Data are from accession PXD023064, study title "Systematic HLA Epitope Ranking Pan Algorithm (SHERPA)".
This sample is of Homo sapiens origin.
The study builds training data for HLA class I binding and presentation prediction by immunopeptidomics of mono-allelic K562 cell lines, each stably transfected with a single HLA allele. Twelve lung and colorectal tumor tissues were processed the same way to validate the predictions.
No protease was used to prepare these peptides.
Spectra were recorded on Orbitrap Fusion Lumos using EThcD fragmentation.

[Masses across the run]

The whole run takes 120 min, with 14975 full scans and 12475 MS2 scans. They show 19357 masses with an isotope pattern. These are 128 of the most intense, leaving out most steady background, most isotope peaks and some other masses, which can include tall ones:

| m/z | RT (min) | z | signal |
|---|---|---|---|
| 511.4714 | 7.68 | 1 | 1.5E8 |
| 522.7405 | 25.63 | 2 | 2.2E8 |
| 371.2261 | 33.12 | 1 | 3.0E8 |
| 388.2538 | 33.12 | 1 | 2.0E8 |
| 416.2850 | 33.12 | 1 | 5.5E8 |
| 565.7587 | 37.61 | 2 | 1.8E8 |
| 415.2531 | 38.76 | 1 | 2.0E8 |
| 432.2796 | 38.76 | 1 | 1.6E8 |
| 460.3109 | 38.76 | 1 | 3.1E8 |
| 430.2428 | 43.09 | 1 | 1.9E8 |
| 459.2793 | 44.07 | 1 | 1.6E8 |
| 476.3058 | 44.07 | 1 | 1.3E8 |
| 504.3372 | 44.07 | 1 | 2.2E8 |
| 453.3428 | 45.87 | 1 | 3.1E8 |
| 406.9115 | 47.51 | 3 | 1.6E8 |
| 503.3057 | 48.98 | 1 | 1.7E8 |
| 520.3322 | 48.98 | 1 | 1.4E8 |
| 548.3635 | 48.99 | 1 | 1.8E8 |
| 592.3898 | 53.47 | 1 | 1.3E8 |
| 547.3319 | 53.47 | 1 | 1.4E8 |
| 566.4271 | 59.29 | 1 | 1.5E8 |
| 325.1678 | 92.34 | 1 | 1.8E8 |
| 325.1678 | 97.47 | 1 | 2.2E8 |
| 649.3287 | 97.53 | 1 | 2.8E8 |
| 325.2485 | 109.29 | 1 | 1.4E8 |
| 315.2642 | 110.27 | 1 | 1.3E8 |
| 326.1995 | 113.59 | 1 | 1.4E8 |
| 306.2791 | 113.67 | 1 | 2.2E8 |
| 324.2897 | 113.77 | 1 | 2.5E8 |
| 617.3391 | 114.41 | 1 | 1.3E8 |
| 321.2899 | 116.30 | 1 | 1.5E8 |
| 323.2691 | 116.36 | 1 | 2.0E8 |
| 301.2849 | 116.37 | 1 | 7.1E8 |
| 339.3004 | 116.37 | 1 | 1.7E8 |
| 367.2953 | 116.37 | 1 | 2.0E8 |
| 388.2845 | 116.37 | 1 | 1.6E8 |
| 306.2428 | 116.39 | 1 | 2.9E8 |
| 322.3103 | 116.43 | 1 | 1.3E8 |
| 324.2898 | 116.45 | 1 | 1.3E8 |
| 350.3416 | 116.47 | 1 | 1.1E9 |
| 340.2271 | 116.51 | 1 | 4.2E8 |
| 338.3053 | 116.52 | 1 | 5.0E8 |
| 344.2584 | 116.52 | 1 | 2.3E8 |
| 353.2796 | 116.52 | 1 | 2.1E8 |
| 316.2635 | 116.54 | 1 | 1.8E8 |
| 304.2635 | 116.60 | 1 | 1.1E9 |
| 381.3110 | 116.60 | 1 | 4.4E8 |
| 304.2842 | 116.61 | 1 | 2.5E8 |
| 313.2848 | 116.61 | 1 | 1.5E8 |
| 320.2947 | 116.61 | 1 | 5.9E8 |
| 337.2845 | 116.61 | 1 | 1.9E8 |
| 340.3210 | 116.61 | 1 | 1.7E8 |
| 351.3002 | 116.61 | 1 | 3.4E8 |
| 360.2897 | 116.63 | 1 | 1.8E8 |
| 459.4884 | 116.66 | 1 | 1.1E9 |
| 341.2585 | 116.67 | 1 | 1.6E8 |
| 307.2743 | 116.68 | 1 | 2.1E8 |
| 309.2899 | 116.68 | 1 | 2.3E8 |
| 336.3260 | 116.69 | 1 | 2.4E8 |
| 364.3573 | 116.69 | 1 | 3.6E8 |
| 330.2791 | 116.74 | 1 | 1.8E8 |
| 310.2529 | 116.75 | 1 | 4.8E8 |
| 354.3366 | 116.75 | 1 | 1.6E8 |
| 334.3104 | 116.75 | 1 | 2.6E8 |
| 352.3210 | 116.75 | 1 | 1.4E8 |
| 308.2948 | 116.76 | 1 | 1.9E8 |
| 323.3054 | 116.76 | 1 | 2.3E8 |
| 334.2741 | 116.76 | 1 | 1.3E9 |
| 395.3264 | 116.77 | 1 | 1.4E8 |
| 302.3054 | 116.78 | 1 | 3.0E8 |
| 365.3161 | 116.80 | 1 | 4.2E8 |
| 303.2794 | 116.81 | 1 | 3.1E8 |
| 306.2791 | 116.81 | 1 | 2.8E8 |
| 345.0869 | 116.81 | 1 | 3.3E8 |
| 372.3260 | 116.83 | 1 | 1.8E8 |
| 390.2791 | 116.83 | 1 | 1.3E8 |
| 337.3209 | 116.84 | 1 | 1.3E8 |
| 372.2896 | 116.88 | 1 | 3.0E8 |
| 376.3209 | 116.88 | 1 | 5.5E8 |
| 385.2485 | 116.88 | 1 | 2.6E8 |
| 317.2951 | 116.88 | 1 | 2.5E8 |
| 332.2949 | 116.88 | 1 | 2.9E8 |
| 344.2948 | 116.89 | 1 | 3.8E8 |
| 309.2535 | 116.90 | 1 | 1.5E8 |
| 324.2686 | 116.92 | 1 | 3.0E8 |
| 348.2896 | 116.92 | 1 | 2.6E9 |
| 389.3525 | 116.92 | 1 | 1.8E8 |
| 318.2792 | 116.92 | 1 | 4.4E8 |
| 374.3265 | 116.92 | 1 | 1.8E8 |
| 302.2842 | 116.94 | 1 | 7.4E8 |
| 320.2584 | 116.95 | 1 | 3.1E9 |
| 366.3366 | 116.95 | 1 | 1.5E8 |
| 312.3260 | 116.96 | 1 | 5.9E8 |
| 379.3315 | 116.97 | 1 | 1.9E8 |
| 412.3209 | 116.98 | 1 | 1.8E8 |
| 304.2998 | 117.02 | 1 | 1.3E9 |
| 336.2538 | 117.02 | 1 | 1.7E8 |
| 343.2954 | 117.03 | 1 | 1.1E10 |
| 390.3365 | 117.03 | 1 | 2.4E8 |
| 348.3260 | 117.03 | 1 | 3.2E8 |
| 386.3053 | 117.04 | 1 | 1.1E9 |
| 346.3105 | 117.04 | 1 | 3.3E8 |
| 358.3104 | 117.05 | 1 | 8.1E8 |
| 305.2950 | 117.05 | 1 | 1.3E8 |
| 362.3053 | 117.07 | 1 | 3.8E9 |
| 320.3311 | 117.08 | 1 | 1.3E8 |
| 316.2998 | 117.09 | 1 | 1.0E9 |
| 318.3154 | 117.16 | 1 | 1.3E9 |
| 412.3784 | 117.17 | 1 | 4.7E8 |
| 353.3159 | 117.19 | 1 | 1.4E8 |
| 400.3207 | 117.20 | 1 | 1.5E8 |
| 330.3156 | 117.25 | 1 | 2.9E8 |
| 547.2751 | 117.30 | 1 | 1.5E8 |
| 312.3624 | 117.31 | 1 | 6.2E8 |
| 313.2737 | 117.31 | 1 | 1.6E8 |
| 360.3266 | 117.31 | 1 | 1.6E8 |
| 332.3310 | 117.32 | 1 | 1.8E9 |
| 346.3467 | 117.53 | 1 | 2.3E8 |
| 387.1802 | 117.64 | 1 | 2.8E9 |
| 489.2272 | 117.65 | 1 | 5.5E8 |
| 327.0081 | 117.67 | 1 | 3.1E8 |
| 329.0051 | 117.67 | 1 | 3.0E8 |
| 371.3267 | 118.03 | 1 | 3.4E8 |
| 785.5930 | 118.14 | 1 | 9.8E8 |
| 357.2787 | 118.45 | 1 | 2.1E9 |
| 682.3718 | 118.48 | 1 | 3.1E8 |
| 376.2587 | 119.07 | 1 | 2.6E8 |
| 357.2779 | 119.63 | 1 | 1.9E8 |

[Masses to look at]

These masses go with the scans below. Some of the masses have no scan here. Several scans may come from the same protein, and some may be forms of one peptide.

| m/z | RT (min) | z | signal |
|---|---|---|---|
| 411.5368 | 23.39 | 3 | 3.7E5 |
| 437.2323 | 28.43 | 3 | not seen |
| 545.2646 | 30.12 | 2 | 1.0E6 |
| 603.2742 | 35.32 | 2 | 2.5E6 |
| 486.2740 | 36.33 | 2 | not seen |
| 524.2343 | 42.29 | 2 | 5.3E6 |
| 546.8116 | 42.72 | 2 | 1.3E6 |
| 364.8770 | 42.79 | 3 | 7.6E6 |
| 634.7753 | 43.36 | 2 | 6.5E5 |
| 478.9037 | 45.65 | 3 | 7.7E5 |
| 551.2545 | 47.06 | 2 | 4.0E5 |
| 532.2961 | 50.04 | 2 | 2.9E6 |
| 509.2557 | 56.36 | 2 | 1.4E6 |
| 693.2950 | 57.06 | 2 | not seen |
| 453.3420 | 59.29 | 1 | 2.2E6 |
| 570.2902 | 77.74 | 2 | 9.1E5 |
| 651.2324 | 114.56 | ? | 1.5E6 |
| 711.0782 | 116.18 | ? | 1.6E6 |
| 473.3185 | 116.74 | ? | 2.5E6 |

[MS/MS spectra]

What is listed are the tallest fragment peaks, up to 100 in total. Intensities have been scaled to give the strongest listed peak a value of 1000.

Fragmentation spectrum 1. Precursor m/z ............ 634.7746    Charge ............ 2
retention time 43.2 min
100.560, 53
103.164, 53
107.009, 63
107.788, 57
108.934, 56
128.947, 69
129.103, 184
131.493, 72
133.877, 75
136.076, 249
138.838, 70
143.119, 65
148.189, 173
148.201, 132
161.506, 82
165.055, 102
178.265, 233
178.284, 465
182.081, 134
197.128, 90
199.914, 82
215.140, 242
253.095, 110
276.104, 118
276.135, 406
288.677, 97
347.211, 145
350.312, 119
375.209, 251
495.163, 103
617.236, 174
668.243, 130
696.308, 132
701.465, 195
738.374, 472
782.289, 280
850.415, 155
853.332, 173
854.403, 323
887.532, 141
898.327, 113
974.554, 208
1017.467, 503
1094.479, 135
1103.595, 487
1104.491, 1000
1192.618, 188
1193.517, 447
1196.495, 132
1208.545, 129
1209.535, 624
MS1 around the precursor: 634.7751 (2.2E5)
Explained peaks: 182.081 [y1], 253.095 [z2], 668.243 [z5], 782.289 [z6], 854.403 [c7], 1017.467 [c8], 1104.491 [c9], 898.327 [z7+1], 215.140 [a2], 136.076 [imm(Y)]
Ranking:
#1 EIIDNHDYSY (confidence 0.95)
Protein: Filamin-C (FLNC, Q14315)

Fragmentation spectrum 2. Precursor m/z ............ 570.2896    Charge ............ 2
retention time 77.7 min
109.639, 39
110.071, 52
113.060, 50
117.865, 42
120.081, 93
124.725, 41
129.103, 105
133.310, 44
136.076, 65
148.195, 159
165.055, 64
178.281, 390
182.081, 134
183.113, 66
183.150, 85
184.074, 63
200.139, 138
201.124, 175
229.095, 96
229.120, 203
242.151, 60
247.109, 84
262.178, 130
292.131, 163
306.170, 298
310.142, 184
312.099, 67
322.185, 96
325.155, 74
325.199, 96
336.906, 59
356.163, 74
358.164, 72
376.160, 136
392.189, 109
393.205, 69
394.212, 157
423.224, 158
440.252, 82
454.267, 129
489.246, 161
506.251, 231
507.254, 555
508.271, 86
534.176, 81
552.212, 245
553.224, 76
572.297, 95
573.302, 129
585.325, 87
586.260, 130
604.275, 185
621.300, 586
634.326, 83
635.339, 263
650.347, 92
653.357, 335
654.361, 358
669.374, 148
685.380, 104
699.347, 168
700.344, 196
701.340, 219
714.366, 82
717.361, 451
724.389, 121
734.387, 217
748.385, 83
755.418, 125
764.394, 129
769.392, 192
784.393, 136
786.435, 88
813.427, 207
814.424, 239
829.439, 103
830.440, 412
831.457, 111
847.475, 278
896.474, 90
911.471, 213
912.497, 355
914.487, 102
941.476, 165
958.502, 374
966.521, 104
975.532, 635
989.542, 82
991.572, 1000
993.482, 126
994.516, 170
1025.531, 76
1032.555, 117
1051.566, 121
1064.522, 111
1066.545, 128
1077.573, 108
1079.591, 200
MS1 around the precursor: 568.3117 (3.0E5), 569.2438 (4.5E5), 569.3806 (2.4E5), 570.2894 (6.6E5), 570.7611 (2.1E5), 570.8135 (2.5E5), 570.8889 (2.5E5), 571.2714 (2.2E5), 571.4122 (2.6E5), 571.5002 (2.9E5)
Explained peaks: 182.081 [y1], 310.142 [y2], 423.224 [y3], 650.347 [y5], 764.394 [y6], 911.471 [y7], 634.326 [z5], 748.385 [z6], 994.516 [z8], 229.120 [b2], 604.275 [b5], 717.361 [b6], 830.440 [b7], 958.502 [b8], 507.254 [c4], 621.300 [c5], 734.387 [c6], 847.475 [c7], 975.532 [c8], 292.131 [y2-18], 635.339 [z5+1], 586.260 [b5-18], 699.347 [b6-18], 700.344 [b6-17], 813.427 [b7-17], 941.476 [b8-17], 506.251 [c4-1], 201.124 [a2], 376.160 [int(FNN)], 489.246 [int(FNNI)], 120.081 [imm(F)], 136.076 [imm(Y)]
Ranking:
#1 EVFNNIIQY (confidence 0.99)
Protein: Protein HID1 (HID1, Q8IV36)

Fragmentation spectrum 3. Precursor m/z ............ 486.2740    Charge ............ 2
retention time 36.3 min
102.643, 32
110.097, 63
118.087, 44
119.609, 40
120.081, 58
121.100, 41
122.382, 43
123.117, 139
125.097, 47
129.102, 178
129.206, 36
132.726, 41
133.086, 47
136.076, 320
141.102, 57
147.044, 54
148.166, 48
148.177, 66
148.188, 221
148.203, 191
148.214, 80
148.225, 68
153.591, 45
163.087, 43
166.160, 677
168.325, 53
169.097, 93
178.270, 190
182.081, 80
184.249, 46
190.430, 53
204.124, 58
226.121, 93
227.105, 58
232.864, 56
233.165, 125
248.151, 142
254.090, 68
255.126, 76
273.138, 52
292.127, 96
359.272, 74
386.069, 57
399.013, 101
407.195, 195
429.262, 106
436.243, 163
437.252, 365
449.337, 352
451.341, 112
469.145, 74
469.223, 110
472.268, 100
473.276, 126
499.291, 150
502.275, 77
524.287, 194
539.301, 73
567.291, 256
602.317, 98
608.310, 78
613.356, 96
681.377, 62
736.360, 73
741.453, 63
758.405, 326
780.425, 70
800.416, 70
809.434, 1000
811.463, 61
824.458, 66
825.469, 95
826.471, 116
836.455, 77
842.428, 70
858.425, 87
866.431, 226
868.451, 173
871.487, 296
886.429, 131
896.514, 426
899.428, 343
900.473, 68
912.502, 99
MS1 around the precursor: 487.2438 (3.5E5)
Explained peaks: 118.087 [y1], 613.356 [y6], 741.453 [y7], 826.471 [z8], 473.276 [c4], 602.317 [c5], 758.405 [c7], 871.487 [c8], 436.243 [c8^2], 825.469 [y8-17], 836.455 [b8-18]
Ranking:
#1 ETKPEVGLV (confidence 0.90)
Protein: Unconventional myosin-IXa (MYO9A, B2RTY4)

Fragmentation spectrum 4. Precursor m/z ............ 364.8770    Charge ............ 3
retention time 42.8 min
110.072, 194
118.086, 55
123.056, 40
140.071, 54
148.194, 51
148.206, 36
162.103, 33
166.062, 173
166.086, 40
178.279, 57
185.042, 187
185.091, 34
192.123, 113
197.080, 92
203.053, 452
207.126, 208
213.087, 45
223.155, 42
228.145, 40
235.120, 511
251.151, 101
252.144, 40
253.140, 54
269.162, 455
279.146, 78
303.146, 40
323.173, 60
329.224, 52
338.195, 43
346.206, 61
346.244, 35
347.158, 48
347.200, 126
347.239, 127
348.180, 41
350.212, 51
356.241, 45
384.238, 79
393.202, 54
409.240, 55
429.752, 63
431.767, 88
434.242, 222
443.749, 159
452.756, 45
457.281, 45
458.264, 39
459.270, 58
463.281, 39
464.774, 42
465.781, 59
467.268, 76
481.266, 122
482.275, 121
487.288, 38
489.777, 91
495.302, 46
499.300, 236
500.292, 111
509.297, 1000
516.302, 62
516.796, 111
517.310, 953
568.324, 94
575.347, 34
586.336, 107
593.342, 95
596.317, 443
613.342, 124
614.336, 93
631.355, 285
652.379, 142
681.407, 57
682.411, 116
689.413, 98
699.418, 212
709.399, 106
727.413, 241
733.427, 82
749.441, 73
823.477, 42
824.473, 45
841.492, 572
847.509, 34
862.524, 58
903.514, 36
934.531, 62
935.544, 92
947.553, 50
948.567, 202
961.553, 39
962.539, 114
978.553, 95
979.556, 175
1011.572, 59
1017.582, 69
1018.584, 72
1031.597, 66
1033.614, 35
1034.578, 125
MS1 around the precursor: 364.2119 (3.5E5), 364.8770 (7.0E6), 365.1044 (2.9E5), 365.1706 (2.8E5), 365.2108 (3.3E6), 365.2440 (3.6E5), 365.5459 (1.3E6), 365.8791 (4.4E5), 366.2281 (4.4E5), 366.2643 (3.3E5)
Explained peaks: 269.162 [y2], 593.342 [y5], 749.441 [y6], 862.524 [y7], 431.767 [y7^2], 253.140 [z2], 463.281 [z4], 733.427 [z6], 947.553 [z8], 614.336 [b5], 727.413 [b6], 824.473 [b7], 481.266 [b8^2], 517.310 [c4], 631.355 [c5], 841.492 [c7], 978.553 [c8], 489.777 [c8^2], 251.151 [y2-18], 948.567 [z8+1], 213.087 [b2-18], 482.275 [b4-18], 596.317 [b5-18], 709.399 [b6-18], 516.302 [c4-1], 586.336 [a5], 699.418 [a6], 384.238 [int(IRN)], 110.072 [imm(H)]
Ranking:
#1 ETIRNIPHL (confidence 0.99)
Protein: HAUS augmin-like complex subunit 2 (HAUS2, Q9NVX0)

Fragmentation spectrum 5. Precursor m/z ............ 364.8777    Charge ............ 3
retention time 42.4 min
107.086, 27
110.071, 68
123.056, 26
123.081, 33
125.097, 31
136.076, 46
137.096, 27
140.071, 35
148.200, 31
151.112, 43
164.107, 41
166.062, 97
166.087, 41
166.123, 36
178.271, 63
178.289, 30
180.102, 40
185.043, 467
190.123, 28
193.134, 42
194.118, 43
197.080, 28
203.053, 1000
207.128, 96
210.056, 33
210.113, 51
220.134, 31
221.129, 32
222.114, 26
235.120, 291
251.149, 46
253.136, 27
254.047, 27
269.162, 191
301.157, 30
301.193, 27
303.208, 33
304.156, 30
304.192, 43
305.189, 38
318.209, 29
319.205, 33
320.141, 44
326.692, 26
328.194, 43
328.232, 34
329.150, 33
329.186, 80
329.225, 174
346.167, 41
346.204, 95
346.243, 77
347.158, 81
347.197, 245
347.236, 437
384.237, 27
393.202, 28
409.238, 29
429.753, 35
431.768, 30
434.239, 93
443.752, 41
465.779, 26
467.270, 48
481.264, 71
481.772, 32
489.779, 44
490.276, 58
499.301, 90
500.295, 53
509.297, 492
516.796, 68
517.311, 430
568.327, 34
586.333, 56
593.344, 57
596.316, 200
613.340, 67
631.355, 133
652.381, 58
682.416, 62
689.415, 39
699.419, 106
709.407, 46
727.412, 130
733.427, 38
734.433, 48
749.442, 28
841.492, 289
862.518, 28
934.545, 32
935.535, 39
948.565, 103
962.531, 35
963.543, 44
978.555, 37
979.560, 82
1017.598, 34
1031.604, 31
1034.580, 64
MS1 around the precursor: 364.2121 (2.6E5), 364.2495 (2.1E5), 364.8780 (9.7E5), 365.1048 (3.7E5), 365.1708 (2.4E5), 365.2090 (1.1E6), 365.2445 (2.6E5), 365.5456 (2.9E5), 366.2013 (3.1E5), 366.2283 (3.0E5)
The same precursor as scan 4 and at about the same time. The peaks in common include scan 4's c7, c8, c8^2, y2, y5, y6, y7^2 and z6.
Explained peaks: 269.162 [y2], 593.344 [y5], 749.442 [y6], 431.768 [y7^2], 733.427 [z6], 727.412 [b6], 481.264 [b8^2], 517.311 [c4], 631.355 [c5], 841.492 [c7], 978.555 [c8], 489.779 [c8^2], 251.149 [y2-18], 734.433 [z6+1], 948.565 [z8+1], 596.316 [b5-18], 709.407 [b6-18], 699.419 [a6], 384.237 [int(IRN)], 110.071 [imm(H)]
Ranking:
#1 ETIRNIPHL (confidence 0.99)
Protein: HAUS augmin-like complex subunit 2 (HAUS2, Q9NVX0)

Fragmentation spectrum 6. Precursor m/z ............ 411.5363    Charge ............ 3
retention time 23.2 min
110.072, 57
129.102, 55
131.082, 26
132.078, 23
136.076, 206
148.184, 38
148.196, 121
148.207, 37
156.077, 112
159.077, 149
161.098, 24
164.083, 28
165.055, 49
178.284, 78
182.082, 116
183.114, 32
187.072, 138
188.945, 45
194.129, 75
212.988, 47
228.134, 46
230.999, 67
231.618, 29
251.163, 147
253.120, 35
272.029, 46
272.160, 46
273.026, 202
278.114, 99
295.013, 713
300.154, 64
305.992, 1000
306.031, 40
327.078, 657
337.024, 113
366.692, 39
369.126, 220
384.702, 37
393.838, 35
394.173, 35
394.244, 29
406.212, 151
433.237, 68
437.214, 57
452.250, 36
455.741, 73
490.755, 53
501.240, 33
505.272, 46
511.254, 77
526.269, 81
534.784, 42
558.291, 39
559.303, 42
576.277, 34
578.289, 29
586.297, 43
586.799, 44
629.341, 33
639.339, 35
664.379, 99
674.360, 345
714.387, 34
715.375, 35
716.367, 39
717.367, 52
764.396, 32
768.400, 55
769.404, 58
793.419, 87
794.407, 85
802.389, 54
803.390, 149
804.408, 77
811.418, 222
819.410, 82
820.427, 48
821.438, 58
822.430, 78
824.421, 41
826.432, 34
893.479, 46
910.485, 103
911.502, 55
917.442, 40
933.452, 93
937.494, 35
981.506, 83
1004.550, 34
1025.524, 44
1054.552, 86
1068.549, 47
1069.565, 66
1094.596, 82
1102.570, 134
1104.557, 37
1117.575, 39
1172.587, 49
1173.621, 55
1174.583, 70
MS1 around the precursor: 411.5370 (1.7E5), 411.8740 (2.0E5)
Explained peaks: 182.082 [y1], 253.120 [y2], 576.277 [y5], 366.692 [y6^2], 819.410 [y7], 933.452 [y8], 1117.575 [y10], 716.367 [z6], 803.390 [z7], 917.442 [z8], 187.072 [b2], 300.154 [b3], 501.240 [b5], 490.755 [b9^2], 526.269 [b10^2], 674.360 [c6], 811.418 [c7], 406.212 [c7^2], 910.485 [c8], 455.741 [c8^2], 1068.549 [c10], 534.784 [c10^2], 802.389 [y7-17], 717.367 [z6+1], 1102.570 [z10+1], 159.077 [a2], 272.160 [a3], 110.072 [imm(H)], 136.076 [imm(Y)]
Ranking:
#1 DAINSRHVSAY (confidence 0.90)
Protein: Filamin-C (FLNC, Q14315)

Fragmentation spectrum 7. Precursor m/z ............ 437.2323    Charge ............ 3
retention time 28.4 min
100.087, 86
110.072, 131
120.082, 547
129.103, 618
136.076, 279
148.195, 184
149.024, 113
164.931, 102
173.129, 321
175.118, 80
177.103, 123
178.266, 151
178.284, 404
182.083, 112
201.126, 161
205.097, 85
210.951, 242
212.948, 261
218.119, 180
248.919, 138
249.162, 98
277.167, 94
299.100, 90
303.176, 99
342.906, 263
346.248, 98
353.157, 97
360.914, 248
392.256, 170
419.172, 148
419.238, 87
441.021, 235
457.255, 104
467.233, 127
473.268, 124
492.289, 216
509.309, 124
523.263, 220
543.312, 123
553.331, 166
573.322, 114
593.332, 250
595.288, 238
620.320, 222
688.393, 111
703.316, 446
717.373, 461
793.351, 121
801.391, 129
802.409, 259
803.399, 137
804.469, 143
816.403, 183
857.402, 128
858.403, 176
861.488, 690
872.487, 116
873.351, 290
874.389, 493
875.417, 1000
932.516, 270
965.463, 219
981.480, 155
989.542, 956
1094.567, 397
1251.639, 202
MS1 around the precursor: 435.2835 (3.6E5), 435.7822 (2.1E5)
Explained peaks: 182.083 [y1], 523.263 [y5], 620.320 [y6], 717.373 [y7], 981.480 [y9], 802.409 [z8], 965.463 [z9], 201.126 [b2], 492.289 [b4], 593.332 [b5], 346.248 [c3], 509.309 [c4], 804.469 [c7], 861.488 [c8], 932.516 [c9], 989.542 [c10], 573.322 [c11^2], 801.391 [y8-17], 1094.567 [z10+1], 173.129 [a2], 136.076 [imm(Y)]
Ranking:
#1 TVKYTPPGAGRY (confidence 0.99)
Protein: Filamin-C (FLNC, Q14315)

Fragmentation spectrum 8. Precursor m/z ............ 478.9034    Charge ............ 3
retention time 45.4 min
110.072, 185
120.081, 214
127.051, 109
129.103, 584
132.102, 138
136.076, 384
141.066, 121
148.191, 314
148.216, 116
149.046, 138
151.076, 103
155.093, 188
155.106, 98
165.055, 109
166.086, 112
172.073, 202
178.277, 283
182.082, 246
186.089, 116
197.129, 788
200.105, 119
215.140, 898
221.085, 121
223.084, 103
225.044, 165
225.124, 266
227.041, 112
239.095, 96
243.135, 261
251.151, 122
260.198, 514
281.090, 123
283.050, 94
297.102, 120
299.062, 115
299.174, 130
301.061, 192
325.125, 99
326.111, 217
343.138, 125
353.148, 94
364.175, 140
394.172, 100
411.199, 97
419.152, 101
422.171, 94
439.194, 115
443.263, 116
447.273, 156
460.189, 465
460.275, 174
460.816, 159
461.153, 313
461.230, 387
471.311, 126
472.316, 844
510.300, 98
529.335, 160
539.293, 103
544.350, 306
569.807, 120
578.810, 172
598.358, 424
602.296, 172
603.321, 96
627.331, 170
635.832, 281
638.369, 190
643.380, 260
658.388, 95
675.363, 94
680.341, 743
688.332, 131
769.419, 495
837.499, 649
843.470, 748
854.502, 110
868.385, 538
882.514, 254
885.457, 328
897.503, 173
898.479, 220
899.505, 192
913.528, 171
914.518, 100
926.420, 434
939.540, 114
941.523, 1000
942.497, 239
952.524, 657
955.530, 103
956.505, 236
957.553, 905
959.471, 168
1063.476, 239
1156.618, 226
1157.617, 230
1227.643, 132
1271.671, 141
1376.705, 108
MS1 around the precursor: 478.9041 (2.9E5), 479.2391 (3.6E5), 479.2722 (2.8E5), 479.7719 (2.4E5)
Explained peaks: 182.082 [y1], 353.148 [y3], 926.420 [z8], 1063.476 [z9], 243.135 [b2], 510.300 [c4], 638.369 [c5], 837.499 [c7], 952.524 [c8], 1156.618 [c10], 578.810 [c10^2], 635.832 [c11^2], 225.124 [b2-18], 603.321 [b5-18], 215.140 [a2], 110.072 [imm(H)], 120.081 [imm(F)], 136.076 [imm(Y)], 1157.617 [c10 M+1]
Ranking:
#1 ELLHQAKDFGNY (confidence 0.99)
Protein: Synapse-associated protein 1 (SYAP1, Q96A49)

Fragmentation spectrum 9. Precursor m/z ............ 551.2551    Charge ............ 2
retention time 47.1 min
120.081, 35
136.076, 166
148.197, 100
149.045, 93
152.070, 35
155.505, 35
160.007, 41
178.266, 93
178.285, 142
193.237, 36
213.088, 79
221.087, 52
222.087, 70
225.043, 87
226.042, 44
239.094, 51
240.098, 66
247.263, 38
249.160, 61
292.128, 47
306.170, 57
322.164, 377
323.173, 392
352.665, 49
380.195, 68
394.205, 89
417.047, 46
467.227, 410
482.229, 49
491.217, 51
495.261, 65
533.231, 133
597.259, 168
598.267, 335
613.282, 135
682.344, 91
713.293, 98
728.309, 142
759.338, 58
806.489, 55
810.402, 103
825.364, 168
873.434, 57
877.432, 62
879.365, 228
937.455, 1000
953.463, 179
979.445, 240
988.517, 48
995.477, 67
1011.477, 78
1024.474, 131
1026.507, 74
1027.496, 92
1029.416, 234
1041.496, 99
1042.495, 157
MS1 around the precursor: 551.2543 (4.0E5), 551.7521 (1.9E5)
Explained peaks: 482.229 [y4], 613.282 [y5], 728.309 [y6], 825.364 [y7], 322.164 [z2], 597.259 [z5], 937.455 [c8], 323.173 [z2+1], 380.195 [z3+1], 467.227 [z4+1], 598.267 [z5+1], 713.293 [z6+1], 249.160 [a2], 136.076 [imm(Y)]
Ranking:
#1 YLPDMSGRY (confidence 0.99)
Protein: Filamin-C (FLNC, Q14315)

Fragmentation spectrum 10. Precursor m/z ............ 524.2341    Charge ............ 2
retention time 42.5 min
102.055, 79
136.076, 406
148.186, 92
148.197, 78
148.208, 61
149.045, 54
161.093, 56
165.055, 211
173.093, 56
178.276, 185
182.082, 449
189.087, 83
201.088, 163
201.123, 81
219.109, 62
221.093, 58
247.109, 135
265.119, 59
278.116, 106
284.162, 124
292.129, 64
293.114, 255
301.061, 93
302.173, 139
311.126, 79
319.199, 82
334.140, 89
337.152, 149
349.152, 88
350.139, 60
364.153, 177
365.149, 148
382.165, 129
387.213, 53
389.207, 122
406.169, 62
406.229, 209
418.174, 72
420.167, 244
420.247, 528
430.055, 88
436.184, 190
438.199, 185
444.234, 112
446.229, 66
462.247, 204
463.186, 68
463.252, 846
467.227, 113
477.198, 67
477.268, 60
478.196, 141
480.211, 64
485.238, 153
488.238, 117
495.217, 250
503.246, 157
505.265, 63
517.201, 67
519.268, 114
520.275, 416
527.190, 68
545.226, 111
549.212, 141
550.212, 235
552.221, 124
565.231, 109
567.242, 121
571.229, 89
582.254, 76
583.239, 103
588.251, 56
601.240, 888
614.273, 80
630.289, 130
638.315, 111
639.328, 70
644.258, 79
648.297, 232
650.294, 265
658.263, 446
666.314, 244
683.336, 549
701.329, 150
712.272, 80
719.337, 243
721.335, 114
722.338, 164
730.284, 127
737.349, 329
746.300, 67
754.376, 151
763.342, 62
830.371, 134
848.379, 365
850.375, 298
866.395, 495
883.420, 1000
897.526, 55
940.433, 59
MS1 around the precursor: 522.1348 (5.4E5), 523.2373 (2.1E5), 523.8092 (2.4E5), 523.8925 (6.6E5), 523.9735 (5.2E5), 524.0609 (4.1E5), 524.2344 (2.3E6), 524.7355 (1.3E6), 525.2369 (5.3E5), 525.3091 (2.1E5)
Explained peaks: 182.082 [y1], 311.126 [y2], 382.165 [y3], 545.226 [y4], 746.300 [y7], 730.284 [z7], 189.087 [b2], 302.173 [b3], 389.207 [b4], 446.229 [b5], 503.246 [b6], 666.314 [b7], 737.349 [b8], 866.395 [b9], 319.199 [c3], 406.229 [c4], 463.252 [c5], 520.275 [c6], 683.336 [c7], 754.376 [c8], 883.420 [c9], 293.114 [y2-18], 364.153 [y3-18], 644.258 [z6+1], 284.162 [b3-18], 485.238 [b6-18], 648.297 [b7-18], 719.337 [b8-18], 848.379 [b9-18], 462.247 [c5-1], 519.268 [c6-1], 161.093 [a2], 638.315 [a7], 173.093 [int(AE-28)], 201.088 [int(AE)], 201.123 [int(IS)], 221.093 [int(GY)], 278.116 [int(GGY)], 292.129 [int(GYA)], 349.152 [int(GGYA)], 365.149 [int(SGGY)], 102.055 [imm(E)], 136.076 [imm(Y)]
Ranking:
#1 STISGGYAEY (confidence 0.99)
Protein: Quinone oxidoreductase (CRYZ, Q08257)

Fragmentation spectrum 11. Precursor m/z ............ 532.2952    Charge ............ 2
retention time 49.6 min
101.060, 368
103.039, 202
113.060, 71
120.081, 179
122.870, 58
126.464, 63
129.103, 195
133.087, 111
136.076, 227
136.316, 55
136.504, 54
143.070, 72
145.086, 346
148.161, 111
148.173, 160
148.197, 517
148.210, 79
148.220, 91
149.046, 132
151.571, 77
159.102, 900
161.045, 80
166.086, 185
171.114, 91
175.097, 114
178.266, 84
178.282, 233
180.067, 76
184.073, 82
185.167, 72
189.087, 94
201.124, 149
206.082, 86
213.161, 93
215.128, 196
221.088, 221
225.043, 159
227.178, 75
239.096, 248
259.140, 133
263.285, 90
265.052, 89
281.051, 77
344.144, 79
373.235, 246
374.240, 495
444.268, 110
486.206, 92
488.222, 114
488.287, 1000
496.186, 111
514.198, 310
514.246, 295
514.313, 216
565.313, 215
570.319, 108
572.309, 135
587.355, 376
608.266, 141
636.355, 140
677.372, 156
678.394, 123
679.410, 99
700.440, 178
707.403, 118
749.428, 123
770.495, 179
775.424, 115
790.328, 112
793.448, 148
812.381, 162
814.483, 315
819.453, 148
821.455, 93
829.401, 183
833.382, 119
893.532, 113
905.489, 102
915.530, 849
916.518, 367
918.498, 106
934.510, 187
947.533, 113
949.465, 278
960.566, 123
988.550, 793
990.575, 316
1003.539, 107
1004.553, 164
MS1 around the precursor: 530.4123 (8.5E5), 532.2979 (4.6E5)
Explained peaks: 166.086 [y1], 819.453 [z7], 570.319 [b5], 374.240 [c3], 488.287 [c4], 587.355 [c5], 700.440 [c6], 814.483 [c7], 915.530 [c8], 916.518 [y8-18], 373.235 [c3-1], 201.124 [a2], 120.081 [imm(F)]
Ranking:
#1 EVKNVINTF (confidence 0.90)
Protein: NADPH:adrenodoxin oxidoreductase, mitochondrial (FDXR, P22570)

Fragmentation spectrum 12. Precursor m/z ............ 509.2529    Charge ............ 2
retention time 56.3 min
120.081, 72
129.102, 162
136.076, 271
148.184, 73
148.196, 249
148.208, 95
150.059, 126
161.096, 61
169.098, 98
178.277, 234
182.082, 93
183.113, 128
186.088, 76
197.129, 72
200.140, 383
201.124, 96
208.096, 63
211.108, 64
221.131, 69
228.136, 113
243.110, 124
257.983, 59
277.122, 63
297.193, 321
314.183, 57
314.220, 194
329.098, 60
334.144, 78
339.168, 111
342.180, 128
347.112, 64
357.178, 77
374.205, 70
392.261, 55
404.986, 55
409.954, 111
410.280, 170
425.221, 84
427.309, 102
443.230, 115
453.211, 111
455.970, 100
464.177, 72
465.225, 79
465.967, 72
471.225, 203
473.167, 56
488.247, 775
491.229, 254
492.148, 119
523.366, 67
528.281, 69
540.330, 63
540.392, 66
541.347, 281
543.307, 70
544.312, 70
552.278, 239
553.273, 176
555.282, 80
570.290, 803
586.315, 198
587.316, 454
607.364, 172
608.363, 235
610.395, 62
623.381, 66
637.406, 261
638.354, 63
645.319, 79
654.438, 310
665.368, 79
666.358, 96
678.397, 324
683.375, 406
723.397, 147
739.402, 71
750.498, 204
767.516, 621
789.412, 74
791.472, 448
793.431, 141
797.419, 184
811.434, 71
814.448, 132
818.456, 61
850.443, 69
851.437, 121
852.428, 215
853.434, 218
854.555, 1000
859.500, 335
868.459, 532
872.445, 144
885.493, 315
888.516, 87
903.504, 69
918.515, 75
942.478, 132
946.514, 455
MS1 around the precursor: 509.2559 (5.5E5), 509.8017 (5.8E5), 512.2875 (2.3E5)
Explained peaks: 150.059 [y1], 645.319 [z6], 872.445 [z8], 357.178 [b3], 471.225 [b4], 570.290 [b5], 683.375 [b6], 797.419 [b7], 868.459 [b8], 374.205 [c3], 488.247 [c4], 587.316 [c5], 814.448 [c7], 211.108 [b2-18], 339.168 [b3-18], 453.211 [b4-18], 552.278 [b5-18], 665.368 [b6-18], 850.443 [b8-18], 851.437 [b8-17], 201.124 [a2], 443.230 [a4], 342.180 [int(VQN)]
Ranking:
#1 EVQNVINAM (confidence 0.99)
Protein: Breast cancer type 1 susceptibility protein (BRCA1, P38398)

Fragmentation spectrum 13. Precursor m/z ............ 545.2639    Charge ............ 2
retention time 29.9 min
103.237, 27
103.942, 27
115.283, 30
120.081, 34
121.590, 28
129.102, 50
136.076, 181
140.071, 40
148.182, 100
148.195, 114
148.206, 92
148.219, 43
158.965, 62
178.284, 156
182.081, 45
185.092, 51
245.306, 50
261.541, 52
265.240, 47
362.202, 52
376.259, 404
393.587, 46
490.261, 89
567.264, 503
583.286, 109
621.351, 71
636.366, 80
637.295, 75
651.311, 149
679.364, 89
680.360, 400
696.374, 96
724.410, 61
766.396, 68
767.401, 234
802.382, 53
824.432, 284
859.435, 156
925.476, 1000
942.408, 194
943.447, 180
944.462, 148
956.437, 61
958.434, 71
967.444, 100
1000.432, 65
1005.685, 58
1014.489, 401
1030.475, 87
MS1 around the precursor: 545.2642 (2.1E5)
Explained peaks: 182.081 [y1], 583.286 [y5], 696.374 [y6], 859.435 [y7], 567.264 [z5], 944.462 [z8], 767.401 [c6], 824.432 [c7], 925.476 [c8], 943.447 [y8-17], 679.364 [c5-1], 766.396 [c6-1], 136.076 [imm(Y)]
Ranking:
#1 ETYIRSGTY (confidence 0.99)
Protein: Quinone oxidoreductase (CRYZ, Q08257)

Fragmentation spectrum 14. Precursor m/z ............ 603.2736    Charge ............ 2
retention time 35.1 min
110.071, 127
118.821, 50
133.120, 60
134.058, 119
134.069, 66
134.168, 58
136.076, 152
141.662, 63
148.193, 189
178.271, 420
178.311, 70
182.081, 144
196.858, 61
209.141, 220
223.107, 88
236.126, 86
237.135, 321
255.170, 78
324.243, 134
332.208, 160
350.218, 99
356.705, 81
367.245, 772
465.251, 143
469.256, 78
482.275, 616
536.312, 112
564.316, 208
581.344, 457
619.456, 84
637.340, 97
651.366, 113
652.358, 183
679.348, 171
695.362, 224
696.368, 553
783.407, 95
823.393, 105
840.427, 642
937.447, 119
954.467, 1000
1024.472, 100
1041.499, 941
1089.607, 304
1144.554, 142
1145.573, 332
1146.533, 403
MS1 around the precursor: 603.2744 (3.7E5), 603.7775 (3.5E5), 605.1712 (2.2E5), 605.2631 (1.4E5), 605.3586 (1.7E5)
Explained peaks: 182.081 [y1], 237.135 [b2], 350.218 [b3], 465.251 [b4], 564.316 [b5], 679.348 [b6], 823.393 [b8], 937.447 [b9], 1024.472 [b10], 367.245 [c3], 482.275 [c4], 581.344 [c5], 696.368 [c6], 783.407 [c7], 840.427 [c8], 954.467 [c9], 1041.499 [c10], 332.208 [b3-18], 695.362 [c6-1], 209.141 [a2], 110.071 [imm(H)], 136.076 [imm(Y)]
Ranking:
#1 HVIDVDSGNSY (confidence 0.99)
Protein: TRAF2 and NCK-interacting protein kinase (TNIK, Q9UKE5)

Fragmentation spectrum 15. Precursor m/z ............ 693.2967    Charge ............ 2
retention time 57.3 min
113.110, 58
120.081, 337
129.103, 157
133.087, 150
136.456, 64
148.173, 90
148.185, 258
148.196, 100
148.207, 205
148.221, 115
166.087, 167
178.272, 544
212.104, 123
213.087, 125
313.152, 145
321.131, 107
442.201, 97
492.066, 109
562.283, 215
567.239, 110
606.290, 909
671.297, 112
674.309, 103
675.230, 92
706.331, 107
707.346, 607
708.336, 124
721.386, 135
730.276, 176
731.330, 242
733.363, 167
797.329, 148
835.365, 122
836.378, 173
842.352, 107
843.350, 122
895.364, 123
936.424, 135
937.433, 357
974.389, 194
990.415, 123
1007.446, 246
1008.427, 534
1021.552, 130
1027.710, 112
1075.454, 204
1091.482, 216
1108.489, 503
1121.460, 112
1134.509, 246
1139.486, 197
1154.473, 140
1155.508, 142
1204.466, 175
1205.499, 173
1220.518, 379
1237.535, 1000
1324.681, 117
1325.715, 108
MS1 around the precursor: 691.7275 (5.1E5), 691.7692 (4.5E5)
Explained peaks: 166.087 [y1], 567.239 [y5], 797.329 [y7], 1008.427 [y9], 1155.508 [y10], 895.364 [z8], 1139.486 [z10], 1091.482 [b10], 1220.518 [b11], 606.290 [c5], 707.346 [c6], 836.378 [c7], 937.433 [c8], 1108.489 [c10], 1237.535 [c11], 990.415 [y9-18], 213.087 [b2-18], 706.331 [c6-1], 936.424 [c8-1], 212.104 [int(PN)], 313.152 [int(PNT)], 120.081 [imm(F)]
Ranking:
#1 ETFPNTETNGEF (confidence 0.99)
Protein: Heterogeneous nuclear ribonucleoprotein K (HNRNPK, P61978)

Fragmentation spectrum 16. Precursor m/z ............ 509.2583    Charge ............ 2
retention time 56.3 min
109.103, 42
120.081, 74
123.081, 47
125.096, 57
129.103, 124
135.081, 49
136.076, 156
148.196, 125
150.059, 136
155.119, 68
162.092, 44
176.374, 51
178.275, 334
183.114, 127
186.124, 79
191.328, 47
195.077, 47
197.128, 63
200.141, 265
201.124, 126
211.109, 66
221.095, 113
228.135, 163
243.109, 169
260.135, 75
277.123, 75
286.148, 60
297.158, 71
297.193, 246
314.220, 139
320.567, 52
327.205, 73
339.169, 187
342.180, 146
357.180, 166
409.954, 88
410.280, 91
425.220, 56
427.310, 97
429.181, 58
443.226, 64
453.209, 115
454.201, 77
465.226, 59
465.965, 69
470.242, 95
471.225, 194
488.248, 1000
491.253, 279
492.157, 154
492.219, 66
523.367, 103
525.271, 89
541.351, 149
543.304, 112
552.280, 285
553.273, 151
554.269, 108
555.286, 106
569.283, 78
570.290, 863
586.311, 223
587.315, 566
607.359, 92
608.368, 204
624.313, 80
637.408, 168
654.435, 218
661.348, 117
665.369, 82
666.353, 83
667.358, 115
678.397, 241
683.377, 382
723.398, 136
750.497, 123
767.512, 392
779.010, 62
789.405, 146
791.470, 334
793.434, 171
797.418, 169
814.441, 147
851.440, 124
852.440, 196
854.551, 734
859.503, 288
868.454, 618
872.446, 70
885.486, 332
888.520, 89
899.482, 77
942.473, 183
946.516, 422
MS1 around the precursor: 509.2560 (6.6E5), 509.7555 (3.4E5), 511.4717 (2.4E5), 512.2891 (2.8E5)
Same precursor as scan 12 and at about the same time. Shared peaks include that scan's b6, b7, b8, c4, c5, c7, y1 and z8.
Explained peaks: 150.059 [y1], 221.095 [y2], 789.405 [y7], 872.446 [z8], 357.180 [b3], 471.225 [b4], 570.290 [b5], 683.377 [b6], 797.418 [b7], 868.454 [b8], 488.248 [c4], 587.315 [c5], 814.441 [c7], 885.486 [c8], 211.109 [b2-18], 339.169 [b3-18], 453.209 [b4-18], 454.201 [b4-17], 552.280 [b5-18], 665.369 [b6-18], 666.353 [b6-17], 851.440 [b8-17], 586.311 [c5-1], 201.124 [a2], 443.226 [a4], 327.205 [int(NVI)], 342.180 [int(VQN)]
Ranking:
#1 EVQNVINAM (confidence 0.90)
Protein: Breast cancer type 1 susceptibility protein (BRCA1, P38398)

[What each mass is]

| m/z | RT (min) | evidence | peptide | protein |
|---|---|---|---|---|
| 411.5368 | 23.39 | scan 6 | DAINSRHVSAY | FLNC |
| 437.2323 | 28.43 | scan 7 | TVKYTPPGAGRY | FLNC |
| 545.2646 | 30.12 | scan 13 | ETYIRSGTY | CRYZ |
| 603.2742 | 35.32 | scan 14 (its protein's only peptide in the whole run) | HVIDVDSGNSY | TNIK (rests on one peptide) |
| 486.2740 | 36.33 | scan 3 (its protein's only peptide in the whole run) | ETKPEVGLV | MYO9A (rests on one peptide) |
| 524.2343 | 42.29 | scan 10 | STISGGYAEY | CRYZ |
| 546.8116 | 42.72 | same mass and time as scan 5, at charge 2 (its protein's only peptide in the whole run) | ETIRNIPHL | HAUS2 (rests on one peptide) |
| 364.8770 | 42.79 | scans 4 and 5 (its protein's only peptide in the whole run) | ETIRNIPHL | HAUS2 (rests on one peptide) |
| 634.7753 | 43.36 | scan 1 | EIIDNHDYSY | FLNC |
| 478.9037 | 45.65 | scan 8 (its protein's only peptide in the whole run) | ELLHQAKDFGNY | SYAP1 (rests on one peptide) |
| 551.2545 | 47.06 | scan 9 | YLPDMSGRY | FLNC |
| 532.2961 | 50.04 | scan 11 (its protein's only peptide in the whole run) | EVKNVINTF | FDXR (rests on one peptide) |
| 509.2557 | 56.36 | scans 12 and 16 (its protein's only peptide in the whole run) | EVQNVINAM | BRCA1 (rests on one peptide) |
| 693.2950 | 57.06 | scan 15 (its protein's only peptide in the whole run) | ETFPNTETNGEF | HNRNPK (rests on one peptide) |
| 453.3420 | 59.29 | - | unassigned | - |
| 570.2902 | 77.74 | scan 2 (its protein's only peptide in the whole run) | EVFNNIIQY | HID1 (rests on one peptide) |
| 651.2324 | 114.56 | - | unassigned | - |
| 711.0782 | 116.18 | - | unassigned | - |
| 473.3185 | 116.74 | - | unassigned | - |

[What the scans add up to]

- Scans 1, 6, 7 and 9: 4 peptides of Filamin-C (FLNC, Q14315). These scans cover residues 830-841, 919-928, 1602-1610 and 1855-1865 of its 2725 residues.
- Scans 10 and 13: 2 peptides of Quinone oxidoreductase (CRYZ, Q08257). These scans cover residues 51-59 and 97-106 of its 329 residues.